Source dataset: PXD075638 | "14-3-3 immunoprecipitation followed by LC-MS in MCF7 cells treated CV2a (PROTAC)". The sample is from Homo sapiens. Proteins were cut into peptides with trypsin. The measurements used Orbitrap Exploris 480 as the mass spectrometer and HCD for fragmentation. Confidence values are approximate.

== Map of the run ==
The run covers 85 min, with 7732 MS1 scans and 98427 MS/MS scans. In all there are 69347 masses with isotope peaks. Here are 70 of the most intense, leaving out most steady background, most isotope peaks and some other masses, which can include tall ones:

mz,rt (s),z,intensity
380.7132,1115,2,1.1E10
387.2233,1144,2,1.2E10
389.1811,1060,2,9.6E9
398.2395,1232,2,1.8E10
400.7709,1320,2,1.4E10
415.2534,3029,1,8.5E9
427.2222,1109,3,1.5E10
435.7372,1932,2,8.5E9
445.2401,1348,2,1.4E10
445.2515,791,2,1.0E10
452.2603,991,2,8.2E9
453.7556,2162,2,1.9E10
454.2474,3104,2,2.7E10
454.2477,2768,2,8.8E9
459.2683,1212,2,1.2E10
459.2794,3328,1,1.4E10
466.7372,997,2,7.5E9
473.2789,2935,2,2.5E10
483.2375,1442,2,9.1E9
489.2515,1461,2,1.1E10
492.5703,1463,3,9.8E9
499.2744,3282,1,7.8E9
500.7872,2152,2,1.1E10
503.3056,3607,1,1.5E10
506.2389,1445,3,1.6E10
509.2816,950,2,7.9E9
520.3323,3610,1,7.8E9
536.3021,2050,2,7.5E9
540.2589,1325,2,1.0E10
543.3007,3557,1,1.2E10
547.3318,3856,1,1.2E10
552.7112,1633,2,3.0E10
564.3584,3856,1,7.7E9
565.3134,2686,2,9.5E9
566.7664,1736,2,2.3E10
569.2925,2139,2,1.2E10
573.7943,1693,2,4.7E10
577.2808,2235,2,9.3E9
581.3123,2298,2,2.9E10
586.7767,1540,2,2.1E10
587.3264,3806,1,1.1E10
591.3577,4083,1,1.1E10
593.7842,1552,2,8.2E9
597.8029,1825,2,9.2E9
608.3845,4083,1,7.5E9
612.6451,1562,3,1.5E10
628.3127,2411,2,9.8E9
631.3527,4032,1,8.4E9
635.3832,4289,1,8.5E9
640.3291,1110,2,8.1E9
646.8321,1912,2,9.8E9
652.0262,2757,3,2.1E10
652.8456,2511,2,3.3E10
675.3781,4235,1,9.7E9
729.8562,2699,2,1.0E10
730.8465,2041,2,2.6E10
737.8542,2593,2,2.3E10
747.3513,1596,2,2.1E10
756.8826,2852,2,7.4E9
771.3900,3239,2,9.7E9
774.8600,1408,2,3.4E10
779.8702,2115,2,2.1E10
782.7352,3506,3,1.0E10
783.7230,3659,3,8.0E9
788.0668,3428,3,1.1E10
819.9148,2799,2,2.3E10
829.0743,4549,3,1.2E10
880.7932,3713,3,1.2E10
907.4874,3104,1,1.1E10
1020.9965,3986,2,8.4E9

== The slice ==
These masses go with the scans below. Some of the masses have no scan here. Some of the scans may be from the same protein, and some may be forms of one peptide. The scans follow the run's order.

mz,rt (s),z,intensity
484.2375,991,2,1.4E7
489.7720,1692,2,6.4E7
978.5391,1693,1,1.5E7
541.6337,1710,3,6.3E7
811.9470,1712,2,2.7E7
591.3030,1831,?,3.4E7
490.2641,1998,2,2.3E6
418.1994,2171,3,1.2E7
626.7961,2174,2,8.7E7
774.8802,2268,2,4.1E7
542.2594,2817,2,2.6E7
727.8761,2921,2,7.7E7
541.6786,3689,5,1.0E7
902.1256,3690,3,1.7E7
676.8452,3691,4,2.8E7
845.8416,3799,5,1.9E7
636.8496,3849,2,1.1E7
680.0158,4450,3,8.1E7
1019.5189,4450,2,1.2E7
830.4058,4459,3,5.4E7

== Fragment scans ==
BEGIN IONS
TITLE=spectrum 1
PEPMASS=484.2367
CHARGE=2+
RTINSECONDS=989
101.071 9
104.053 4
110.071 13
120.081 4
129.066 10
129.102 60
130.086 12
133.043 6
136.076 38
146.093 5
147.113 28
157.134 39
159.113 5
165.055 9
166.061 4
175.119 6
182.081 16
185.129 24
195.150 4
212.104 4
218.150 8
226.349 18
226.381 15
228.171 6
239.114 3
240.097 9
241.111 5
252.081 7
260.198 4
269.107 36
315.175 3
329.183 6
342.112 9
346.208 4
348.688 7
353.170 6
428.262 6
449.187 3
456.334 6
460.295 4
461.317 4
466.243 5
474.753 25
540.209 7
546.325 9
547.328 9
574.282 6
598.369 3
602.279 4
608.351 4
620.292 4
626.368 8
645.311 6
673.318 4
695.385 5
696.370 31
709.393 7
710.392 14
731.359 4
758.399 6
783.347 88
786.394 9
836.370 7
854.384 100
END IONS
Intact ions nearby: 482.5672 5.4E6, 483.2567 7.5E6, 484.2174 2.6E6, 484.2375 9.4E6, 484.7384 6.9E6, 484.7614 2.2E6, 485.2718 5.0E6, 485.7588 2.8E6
Fragment matches: 133.043 immonium C(cam) | 136.076 immonium Y | 157.134 a2 | 182.081 y1 | 185.129 b2 | 315.175 internal ASR | 342.112 y2 | 428.262 b4 | 540.209 y4 | 598.369 a6 | 608.351 b6-H2O | 626.368 b6 | 758.399 a7 | 783.347 y6 | 786.394 b7 | 836.370 y7-H2O | 854.384 y7
Top candidate: IASRPTC[Carbamidomethyl]Y (high, 95%)
From: Rho guanine nucleotide exchange factor 16 (ARHGEF16, Q5VV41)

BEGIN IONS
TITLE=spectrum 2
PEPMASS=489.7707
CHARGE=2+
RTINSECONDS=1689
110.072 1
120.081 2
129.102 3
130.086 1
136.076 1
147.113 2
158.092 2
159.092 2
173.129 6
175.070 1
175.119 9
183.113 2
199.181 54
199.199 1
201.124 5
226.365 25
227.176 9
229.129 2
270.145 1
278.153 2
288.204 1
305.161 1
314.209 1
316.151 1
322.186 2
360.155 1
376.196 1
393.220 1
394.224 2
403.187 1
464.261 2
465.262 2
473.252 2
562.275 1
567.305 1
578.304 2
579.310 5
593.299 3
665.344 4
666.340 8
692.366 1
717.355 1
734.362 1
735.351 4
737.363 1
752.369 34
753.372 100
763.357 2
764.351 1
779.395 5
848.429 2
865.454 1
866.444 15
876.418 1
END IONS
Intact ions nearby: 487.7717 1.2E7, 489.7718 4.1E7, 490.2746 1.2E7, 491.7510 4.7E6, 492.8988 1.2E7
Fragment matches: 120.081 immonium F | 158.092 y1-NH3 | 175.119 y1 | 199.181 a2 | 227.176 b2 | 305.161 y2-NH3 | 314.209 b3 | 322.186 y2 | 376.196 y3-NH3 | 393.220 y3 | 464.261 y4 | 578.304 y5 | 665.344 y6 | 734.362 y7-H2O | 735.351 y7-NH3 | 752.369 y7 | 848.429 y8-NH3 | 865.454 y8
Top candidate: LISSNAAFR (very high, 99%)
From: Rho guanine nucleotide exchange factor 16 (ARHGEF16, Q5VV41)

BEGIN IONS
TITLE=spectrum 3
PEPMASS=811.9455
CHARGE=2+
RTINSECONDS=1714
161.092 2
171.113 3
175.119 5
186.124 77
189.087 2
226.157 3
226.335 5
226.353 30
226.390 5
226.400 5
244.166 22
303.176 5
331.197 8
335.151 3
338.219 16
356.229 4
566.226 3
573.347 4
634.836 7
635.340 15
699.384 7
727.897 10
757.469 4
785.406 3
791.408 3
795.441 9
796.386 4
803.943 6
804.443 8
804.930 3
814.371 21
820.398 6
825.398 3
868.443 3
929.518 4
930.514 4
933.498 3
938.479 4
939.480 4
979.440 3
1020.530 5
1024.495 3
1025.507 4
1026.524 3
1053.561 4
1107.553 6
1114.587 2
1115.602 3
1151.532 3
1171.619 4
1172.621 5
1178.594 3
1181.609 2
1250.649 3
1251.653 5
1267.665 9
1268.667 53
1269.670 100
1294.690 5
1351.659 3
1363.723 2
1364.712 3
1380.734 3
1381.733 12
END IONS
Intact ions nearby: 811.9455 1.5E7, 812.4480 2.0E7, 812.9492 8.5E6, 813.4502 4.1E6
Fragment matches: 171.113 b2 | 226.157 y2-H2O | 244.166 y2 | 331.197 y3 | 338.219 b4-H2O | 356.229 b4 | 938.479 b11 | 939.480 b11 isotope | 1250.649 y13-NH3 | 1267.665 y13
Top candidate: GLGKPGGQGDAIQLSPK (high, 90%)
From: Rho guanine nucleotide exchange factor 16 (ARHGEF16, Q5VV41)

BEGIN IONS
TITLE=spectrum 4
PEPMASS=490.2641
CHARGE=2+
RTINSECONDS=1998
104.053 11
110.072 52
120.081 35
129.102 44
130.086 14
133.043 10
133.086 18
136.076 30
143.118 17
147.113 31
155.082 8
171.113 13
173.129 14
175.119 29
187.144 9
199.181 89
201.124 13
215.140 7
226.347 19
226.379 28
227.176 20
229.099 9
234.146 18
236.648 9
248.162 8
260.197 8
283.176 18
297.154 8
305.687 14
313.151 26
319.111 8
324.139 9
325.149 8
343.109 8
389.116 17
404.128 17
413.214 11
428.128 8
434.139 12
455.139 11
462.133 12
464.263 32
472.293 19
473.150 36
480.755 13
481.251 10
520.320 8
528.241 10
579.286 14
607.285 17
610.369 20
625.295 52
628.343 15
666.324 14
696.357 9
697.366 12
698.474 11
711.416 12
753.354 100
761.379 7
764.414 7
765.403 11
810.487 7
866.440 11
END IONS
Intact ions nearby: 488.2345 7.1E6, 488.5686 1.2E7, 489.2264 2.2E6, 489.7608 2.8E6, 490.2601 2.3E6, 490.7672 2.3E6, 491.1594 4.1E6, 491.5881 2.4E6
Against scan 2, this peptide measures about 0.99 Da heavier. The peaks in common include scan 2's b2, y1 and y4. Shifted by that mass: that scan's y5 to 579.286, y6 to 666.324, y7 to 753.354, y8 to 866.440.
Fragment matches: 120.081 immonium F | 175.119 y1 | 199.181 a2 | 227.176 b2 | 325.149 y6-NH3 2+ | 464.263 y4 | 579.286 y5 | 666.324 y6 | 753.354 y7 | 866.440 y8
Top candidate: LISSN[Deamidated]AAFR (very high, 99%)
From: Rho guanine nucleotide exchange factor 16 (ARHGEF16, Q5VV41)

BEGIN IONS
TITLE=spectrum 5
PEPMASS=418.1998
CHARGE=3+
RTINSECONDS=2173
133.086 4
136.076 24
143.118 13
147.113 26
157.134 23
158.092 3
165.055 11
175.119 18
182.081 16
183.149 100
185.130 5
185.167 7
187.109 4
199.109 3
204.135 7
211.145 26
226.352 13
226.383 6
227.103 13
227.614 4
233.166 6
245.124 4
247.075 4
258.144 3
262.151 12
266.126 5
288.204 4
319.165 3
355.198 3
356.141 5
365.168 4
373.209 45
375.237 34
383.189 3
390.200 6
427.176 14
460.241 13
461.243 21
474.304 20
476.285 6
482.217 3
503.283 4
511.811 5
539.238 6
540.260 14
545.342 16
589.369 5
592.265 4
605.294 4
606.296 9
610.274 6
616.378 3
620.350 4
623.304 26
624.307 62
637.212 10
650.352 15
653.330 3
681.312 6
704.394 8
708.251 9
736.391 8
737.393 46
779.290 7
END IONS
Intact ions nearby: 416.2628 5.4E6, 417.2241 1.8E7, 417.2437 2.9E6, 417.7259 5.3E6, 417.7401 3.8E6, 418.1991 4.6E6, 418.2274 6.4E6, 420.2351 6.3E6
Fragment matches: 158.092 y1-NH3 | 175.119 y1 | 245.124 y2-NH3 | 262.151 y2 | 266.126 b2 | 375.237 y3 | 474.304 y4 | 482.217 b4-H3PO4 | 539.238 b5-H3PO4 | 545.342 y5 | 610.274 b6-H3PO4 | 616.378 y6 | 637.212 b5 | 681.312 b7-H3PO4 | 708.251 b6 | 779.290 b7
Top candidate: HQS[Phospho]FGAAVLSR (very high, 98%)
From: Rho guanine nucleotide exchange factor 16 (ARHGEF16, Q5VV41)

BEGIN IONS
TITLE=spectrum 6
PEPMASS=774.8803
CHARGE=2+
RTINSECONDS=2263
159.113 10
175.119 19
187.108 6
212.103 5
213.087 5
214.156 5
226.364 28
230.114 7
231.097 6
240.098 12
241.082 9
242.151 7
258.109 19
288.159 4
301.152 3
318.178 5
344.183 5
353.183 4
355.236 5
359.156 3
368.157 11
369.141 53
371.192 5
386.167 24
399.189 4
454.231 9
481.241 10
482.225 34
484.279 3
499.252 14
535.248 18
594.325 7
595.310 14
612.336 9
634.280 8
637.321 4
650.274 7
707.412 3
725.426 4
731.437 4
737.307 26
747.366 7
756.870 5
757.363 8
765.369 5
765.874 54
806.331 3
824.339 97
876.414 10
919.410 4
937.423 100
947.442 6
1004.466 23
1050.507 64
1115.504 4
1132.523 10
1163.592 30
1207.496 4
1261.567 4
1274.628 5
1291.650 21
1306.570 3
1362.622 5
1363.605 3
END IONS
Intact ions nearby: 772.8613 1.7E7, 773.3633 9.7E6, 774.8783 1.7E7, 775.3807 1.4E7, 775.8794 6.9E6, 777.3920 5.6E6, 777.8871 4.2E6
Fragment matches: 175.119 y1 | 214.156 internal QL-CO | 230.114 a2 | 240.098 b2-H2O | 241.082 b2-NH3 | 242.151 internal QL | 258.109 b2 | 353.183 internal EQL-H2O | 355.236 internal QLL | 368.157 b3-H2O | 369.141 b3-NH3 | 371.192 internal EQL | 386.167 b3 | 481.241 b4-H2O | 482.225 b4-NH3 | 484.279 internal EQLL | 499.252 b4 | 535.248 y5 | 594.325 b5-H2O | 595.310 b5-NH3 | 612.336 b5 | 637.321 y12-H2O 2+ | 650.274 y6 | 707.412 b6-H2O | 725.426 b6 | 737.307 y7 | 765.874 prec-H2O 2+ | 806.331 y8-H2O | 824.339 y8 | 919.410 y9-H2O | 937.423 y9 | 1050.507 y10 | 1163.592 y11 | 1274.628 y12-NH3 | 1291.650 y12
Top candidate: QEQLLLSSDSASDR (very high, 99%)
From: Rho guanine nucleotide exchange factor 16 (ARHGEF16, Q5VV41)
Further peaks fit a co-eluting peptide: SVTEQGAELSNEER [z=2] - 187.108 b2 | 634.280 y5 | 747.366 y6 | 947.442 y8 | 1004.466 y9 | 1132.523 y10 | 1261.567 y11 | 1362.622 y12

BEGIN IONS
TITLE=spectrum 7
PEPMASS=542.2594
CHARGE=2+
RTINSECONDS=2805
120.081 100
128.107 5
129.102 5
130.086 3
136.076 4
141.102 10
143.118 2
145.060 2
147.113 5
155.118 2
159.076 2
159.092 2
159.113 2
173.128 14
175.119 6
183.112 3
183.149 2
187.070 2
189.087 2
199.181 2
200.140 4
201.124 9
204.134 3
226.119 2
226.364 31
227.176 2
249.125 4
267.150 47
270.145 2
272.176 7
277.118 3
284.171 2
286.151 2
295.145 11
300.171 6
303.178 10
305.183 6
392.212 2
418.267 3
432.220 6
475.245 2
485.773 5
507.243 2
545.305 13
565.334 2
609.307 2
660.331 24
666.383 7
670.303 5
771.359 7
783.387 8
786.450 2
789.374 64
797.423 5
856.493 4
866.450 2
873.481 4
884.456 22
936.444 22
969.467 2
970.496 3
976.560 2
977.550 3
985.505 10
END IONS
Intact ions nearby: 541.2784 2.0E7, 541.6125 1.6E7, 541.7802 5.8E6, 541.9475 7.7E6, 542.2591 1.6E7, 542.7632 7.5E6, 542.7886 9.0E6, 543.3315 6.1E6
Fragment matches: 120.081 immonium F | 175.119 y1 | 249.125 internal FE-CO | 267.150 a2 | 277.118 internal FE | 286.151 y2-NH3 | 295.145 b2 | 303.178 y2 | 432.220 y3 | 545.305 y4 | 660.331 y5 | 771.359 y6-H2O | 789.374 y6 | 936.444 y7
Top candidate: FFEDLEQR (very high, 99%)
From: Rho guanine nucleotide exchange factor 16 (ARHGEF16, Q5VV41)
Further peaks fit a co-eluting peptide: VTSMTFLTGK [z=2] - 147.113 y1 | 201.124 b2 | 204.134 y2 | 305.183 y3 | 418.267 y4 | 565.334 y5 | 666.383 y6 | 797.423 y7 | 884.456 y8 | 985.505 y9

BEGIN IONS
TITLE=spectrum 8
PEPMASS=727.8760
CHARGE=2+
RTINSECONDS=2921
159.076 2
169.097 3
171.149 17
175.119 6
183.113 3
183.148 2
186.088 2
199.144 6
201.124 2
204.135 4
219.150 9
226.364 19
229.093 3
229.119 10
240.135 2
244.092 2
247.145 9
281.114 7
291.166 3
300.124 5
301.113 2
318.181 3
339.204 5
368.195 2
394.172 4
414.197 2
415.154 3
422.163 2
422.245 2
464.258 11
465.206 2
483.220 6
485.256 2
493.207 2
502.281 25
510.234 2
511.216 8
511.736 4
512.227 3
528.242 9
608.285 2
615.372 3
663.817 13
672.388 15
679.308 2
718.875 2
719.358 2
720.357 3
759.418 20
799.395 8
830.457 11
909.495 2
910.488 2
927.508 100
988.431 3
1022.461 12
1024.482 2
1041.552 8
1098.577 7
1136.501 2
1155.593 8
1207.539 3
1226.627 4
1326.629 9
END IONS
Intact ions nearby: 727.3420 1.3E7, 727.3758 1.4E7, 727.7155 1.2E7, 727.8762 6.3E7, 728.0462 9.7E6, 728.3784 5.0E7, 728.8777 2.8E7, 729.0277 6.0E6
Fragment matches: 159.076 internal AS | 169.097 internal PA | 175.119 y1 | 186.088 internal AGG | 201.124 a2 | 229.093 internal GGN | 229.119 b2 | 244.092 internal DAG | 301.113 internal DAGG | 414.197 b5 | 464.258 y9 2+ | 485.256 y4-NH3 | 502.281 y4 | 510.234 b6-H2O | 511.216 b6-NH3 | 528.242 b6 | 672.388 y6 | 679.308 b8-NH3 | 718.875 prec-H2O 2+ | 719.358 prec-NH3 2+ | 759.418 y7 | 830.457 y8 | 909.495 y9-H2O | 910.488 y9-NH3 | 927.508 y9 | 1041.552 y10 | 1098.577 y11 | 1155.593 y12 | 1226.627 y13
Top candidate: LDAGGNPASGLPMVR (very high, 99%)
From: Rho guanine nucleotide exchange factor 16 (ARHGEF16, Q5VV41)
Further peaks fit a co-eluting peptide: VFANPEDC[Carbamidomethyl]VAFGK [z=2] - 204.135 y2 | 247.145 b2 | 318.181 b3 | 1022.461 y9 | 1136.501 y10 | 1207.539 y11

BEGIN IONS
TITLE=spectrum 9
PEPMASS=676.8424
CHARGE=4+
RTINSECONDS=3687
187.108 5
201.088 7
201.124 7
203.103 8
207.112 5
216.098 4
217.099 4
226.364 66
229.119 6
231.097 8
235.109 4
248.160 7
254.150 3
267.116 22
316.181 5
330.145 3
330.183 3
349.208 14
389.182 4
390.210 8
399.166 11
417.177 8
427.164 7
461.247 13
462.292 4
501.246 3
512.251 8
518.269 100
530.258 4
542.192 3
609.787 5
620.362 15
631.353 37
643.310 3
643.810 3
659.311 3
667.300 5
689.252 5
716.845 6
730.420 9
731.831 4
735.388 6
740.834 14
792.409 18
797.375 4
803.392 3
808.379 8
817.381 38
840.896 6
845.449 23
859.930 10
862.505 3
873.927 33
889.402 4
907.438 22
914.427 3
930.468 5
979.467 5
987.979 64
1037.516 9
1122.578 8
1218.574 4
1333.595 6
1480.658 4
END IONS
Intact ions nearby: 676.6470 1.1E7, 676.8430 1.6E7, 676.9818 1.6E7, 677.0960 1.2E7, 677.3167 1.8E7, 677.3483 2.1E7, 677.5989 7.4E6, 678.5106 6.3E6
Fragment matches: 201.124 internal TV | 207.112 internal FS-CO | 216.098 internal SQ | 217.099 internal FS-H2O | 229.119 internal LD | 235.109 internal FS | 254.150 b3-H2O | 316.181 y6 2+ | 390.210 y3 | 461.247 y4 | 501.246 y5-NH3 | 518.269 y5 | 631.353 y6 | 643.310 b11 2+ | 643.810 b11 2+ isotope | 716.845 b12 2+ | 730.420 y7 | 808.379 b14-H2O 2+ | 817.381 b14 2+ | 845.449 y8 | 873.927 b15 2+ | 930.468 b16 2+ | 979.467 b17-NH3 2+ | 987.979 b17 2+ | 1037.516 b18 2+
Top candidate: ATVTQMEHHHLFSNILDVLGASQR (high, 90%)
From: Rho guanine nucleotide exchange factor 16 (ARHGEF16, Q5VV41)

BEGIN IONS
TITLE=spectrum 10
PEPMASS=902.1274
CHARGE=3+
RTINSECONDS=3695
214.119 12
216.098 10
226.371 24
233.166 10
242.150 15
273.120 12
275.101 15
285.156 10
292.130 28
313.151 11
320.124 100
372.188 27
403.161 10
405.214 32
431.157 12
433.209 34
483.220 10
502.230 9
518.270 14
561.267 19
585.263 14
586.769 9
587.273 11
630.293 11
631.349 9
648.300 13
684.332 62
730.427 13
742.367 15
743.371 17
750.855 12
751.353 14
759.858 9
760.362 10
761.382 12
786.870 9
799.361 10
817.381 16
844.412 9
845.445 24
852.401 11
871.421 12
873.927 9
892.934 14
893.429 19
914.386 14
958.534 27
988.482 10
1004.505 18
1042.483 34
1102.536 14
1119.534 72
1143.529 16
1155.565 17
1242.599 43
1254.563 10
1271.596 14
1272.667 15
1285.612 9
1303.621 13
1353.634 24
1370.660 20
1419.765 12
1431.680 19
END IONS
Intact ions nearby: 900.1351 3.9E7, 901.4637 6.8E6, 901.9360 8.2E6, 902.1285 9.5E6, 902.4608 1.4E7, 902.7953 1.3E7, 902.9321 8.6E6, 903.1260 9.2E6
The same neutral mass as scan 9, at another charge and at about the same time. Recurring here: that scan's b14 2+, b15 2+, y5, y6, y7 and y8.
Fragment matches: 518.270 y5 | 586.769 b10 2+ | 587.273 b10 2+ isotope | 631.349 y6 | 730.427 y7 | 751.353 b13-H2O 2+ | 760.362 b13 2+ | 817.381 b14 2+ | 845.445 y8 | 873.927 b15 2+ | 958.534 y9 | 1285.612 b11 | 1419.765 y13
Top candidate: ATVTQMEHHHLFSNILDVLGASQR (high, 90%)
From: Rho guanine nucleotide exchange factor 16 (ARHGEF16, Q5VV41)

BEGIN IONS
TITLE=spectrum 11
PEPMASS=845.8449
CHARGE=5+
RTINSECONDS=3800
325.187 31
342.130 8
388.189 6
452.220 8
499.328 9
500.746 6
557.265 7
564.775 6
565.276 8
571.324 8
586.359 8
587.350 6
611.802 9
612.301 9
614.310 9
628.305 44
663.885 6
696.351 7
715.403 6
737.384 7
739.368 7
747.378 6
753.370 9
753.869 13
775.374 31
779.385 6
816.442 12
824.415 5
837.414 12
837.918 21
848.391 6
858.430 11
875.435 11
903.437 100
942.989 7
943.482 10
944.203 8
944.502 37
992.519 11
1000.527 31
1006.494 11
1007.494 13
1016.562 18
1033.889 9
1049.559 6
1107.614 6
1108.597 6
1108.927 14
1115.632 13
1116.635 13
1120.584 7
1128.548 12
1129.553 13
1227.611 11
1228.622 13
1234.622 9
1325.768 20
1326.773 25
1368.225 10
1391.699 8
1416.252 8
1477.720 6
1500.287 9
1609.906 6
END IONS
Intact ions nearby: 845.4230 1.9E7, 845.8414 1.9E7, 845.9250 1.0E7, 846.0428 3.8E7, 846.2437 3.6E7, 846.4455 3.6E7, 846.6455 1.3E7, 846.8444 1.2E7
Fragment matches: 325.187 internal PQV | 388.189 b7 2+ | 452.220 b8 2+ | 499.328 y5 | 500.746 b9 2+ | 557.265 b5 | 564.775 b10 2+ | 565.276 b10 2+ isotope | 586.359 y6 | 614.310 b11 2+ | 628.305 b6 | 715.403 y7 | 747.378 a7 | 775.374 b7 | 816.442 y8 | 875.435 a8 | 903.437 b8 | 1016.562 y10 | 1115.632 y11 | 1116.635 y11 isotope | 1128.548 b10 | 1129.553 b10 isotope | 1227.611 b11 | 1228.622 b11 isotope | 1325.768 y13 | 1326.773 y13 isotope
Top candidate: VRDDAAFQPQVPAPPQPRPPGHEEPWPIVLSTESPAALK (high, 90%)
From: Rho guanine nucleotide exchange factor 16 (ARHGEF16, Q5VV41)

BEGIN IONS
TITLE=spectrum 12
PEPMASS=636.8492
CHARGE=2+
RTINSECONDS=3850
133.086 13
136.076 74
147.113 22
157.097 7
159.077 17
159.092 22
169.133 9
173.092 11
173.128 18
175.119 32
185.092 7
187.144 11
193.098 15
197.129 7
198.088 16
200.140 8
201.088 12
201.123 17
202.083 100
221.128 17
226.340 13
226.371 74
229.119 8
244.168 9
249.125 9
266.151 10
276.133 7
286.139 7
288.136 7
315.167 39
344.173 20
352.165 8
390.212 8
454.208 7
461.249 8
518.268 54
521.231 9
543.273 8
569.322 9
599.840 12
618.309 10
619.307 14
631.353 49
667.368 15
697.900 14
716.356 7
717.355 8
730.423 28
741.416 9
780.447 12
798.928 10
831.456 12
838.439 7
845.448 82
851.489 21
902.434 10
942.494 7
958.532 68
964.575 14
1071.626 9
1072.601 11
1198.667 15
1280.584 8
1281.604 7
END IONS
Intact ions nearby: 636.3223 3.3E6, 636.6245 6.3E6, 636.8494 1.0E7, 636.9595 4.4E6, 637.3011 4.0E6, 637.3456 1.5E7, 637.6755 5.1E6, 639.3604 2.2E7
Against scan 9, this peptide measures about 1431.66 Da lighter. Recurring here: scan 9's y3, y4, y5, y6, y7 and y8.
Fragment matches: 159.077 internal AS | 175.119 y1 | 201.123 internal LD-CO | 202.083 b2 | 229.119 internal LD | 315.167 b3 | 390.212 y3 | 461.249 y4 | 518.268 y5 | 543.273 b5 | 631.353 y6 | 730.423 y7 | 845.448 y8 | 958.532 y9 | 1071.626 y10
Top candidate: SNILDVLGASQR (very high, 99%)
From: Rho guanine nucleotide exchange factor 16 (ARHGEF16, Q5VV41)

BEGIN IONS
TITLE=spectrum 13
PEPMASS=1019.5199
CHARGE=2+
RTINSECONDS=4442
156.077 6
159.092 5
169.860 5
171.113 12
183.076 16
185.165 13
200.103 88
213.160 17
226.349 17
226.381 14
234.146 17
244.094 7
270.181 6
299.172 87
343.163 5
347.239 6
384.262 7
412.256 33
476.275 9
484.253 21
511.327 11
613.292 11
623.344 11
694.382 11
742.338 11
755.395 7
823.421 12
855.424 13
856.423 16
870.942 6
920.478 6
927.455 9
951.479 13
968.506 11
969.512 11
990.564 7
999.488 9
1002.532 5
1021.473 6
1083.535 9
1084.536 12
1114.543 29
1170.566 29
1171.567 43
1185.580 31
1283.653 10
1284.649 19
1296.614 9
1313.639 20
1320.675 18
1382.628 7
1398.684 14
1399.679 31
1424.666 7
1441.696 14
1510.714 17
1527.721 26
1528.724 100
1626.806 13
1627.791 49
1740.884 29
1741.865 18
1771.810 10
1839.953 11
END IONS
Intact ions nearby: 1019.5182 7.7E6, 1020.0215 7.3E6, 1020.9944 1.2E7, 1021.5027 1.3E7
Fragment matches: 183.076 b2-NH3 | 200.103 b2 | 299.172 b3 | 384.262 a4 | 412.256 b4 | 484.253 y4 | 511.327 b5 | 613.292 y5 | 623.344 b6-NH3 | 742.338 y6 | 755.395 b7 | 855.424 y7 | 951.479 y8-NH3 | 968.506 y8 | 969.512 y8 isotope | 1083.535 y9 | 1084.536 y9 isotope | 1170.566 y10 | 1283.653 y11 | 1398.684 y12 | 1527.721 y13
Top candidate: AQVLVEDISDILEEHAEK (very high, 99%)
From: Rho guanine nucleotide exchange factor 16 (ARHGEF16, Q5VV41)

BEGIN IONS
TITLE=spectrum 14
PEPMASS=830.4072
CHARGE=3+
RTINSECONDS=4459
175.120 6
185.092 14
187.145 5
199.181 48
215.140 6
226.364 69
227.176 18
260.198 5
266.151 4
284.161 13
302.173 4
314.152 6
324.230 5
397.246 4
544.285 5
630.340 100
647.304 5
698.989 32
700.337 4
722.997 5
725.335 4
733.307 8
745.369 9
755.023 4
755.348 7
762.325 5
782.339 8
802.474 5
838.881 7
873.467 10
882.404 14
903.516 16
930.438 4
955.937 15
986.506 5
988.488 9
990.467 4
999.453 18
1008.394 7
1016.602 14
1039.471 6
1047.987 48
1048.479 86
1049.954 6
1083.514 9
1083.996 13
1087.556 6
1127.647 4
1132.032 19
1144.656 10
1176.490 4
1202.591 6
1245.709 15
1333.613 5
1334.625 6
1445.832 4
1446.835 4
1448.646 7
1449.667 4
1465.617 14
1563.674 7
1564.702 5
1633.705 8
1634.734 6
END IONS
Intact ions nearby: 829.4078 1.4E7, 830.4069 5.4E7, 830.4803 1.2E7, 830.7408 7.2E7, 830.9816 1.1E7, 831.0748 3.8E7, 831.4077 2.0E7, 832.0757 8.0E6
Fragment matches: 175.120 y1 | 185.092 internal PS | 199.181 a2 | 227.176 b2 | 266.151 internal PAP | 324.230 b3 | 544.285 y10 2+ | 630.340 y6 | 647.304 internal PSFSLD | 745.369 y7 | 755.023 y21 3+ | 782.339 y14 2+ | 838.881 y15 2+ | 873.467 y8 | 882.404 y16 2+ | 930.438 b17 2+ | 955.937 y17 2+ | 988.488 y9 | 999.453 y18 2+ | 1039.471 y19-NH3 2+ | 1047.987 y19 2+ | 1048.479 y19 2+ isotope | 1083.514 y20 2+ | 1087.556 y10 | 1132.032 y21 2+ | 1202.591 y11 | 1333.613 y12 | 1334.625 y12 isotope | 1448.646 y13 | 1563.674 y14
Top candidate: LLPAPSFSLDDMDVDKDPGGMLR (very high, 99%)
From: Rho guanine nucleotide exchange factor 16 (ARHGEF16, Q5VV41)
Further peaks fit a co-eluting peptide: ITSLTQLTDNLTVLK [z=2] - 215.140 b2 | 260.198 y2 | 302.173 b3 | 802.474 y7 | 903.516 y8 | 1016.602 y9 | 1144.656 y10 | 1245.709 y11 | 1445.832 y13

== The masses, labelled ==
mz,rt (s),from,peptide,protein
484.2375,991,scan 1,IASRPTC[Carbamidomethyl]Y,ARHGEF16
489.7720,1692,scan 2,LISSNAAFR,ARHGEF16
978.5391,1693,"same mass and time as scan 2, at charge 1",LISSNAAFR,ARHGEF16
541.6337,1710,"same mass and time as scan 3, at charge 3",GLGKPGGQGDAIQLSPK,ARHGEF16
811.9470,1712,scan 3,GLGKPGGQGDAIQLSPK,ARHGEF16
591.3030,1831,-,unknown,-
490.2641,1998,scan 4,LISSN[Deamidated]AAFR,ARHGEF16
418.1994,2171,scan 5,HQS[Phospho]FGAAVLSR,ARHGEF16
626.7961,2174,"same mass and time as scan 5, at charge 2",HQS[Phospho]FGAAVLSR,ARHGEF16
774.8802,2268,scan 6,QEQLLLSSDSASDR,ARHGEF16
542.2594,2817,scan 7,FFEDLEQR,ARHGEF16
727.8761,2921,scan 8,LDAGGNPASGLPMVR,ARHGEF16
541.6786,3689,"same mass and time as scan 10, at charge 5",ATVTQMEHHHLFSNILDVLGASQR,ARHGEF16
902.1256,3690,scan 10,ATVTQMEHHHLFSNILDVLGASQR,ARHGEF16
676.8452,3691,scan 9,ATVTQMEHHHLFSNILDVLGASQR,ARHGEF16
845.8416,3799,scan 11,VRDDAAFQPQVPAPPQPRPPGHEEPWPIVLSTESPAALK,ARHGEF16
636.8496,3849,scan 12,SNILDVLGASQR,ARHGEF16
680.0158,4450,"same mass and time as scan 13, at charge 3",AQVLVEDISDILEEHAEK,ARHGEF16
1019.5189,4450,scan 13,AQVLVEDISDILEEHAEK,ARHGEF16
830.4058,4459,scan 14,LLPAPSFSLDDMDVDKDPGGMLR,ARHGEF16

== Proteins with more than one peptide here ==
- Scans 1, 2, 3, 4, 5, 6, 7, 8, 9, 10, 11, 12, 13 and 14: 12 peptides of Rho guanine nucleotide exchange factor 16 (ARHGEF16, Q5VV41). These scans cover residues 25-39, 44-82, 105-115, 124-146, 160-176, 318-349, 352-369, 391-399, 520-527 and 595-608 of its 709 residues.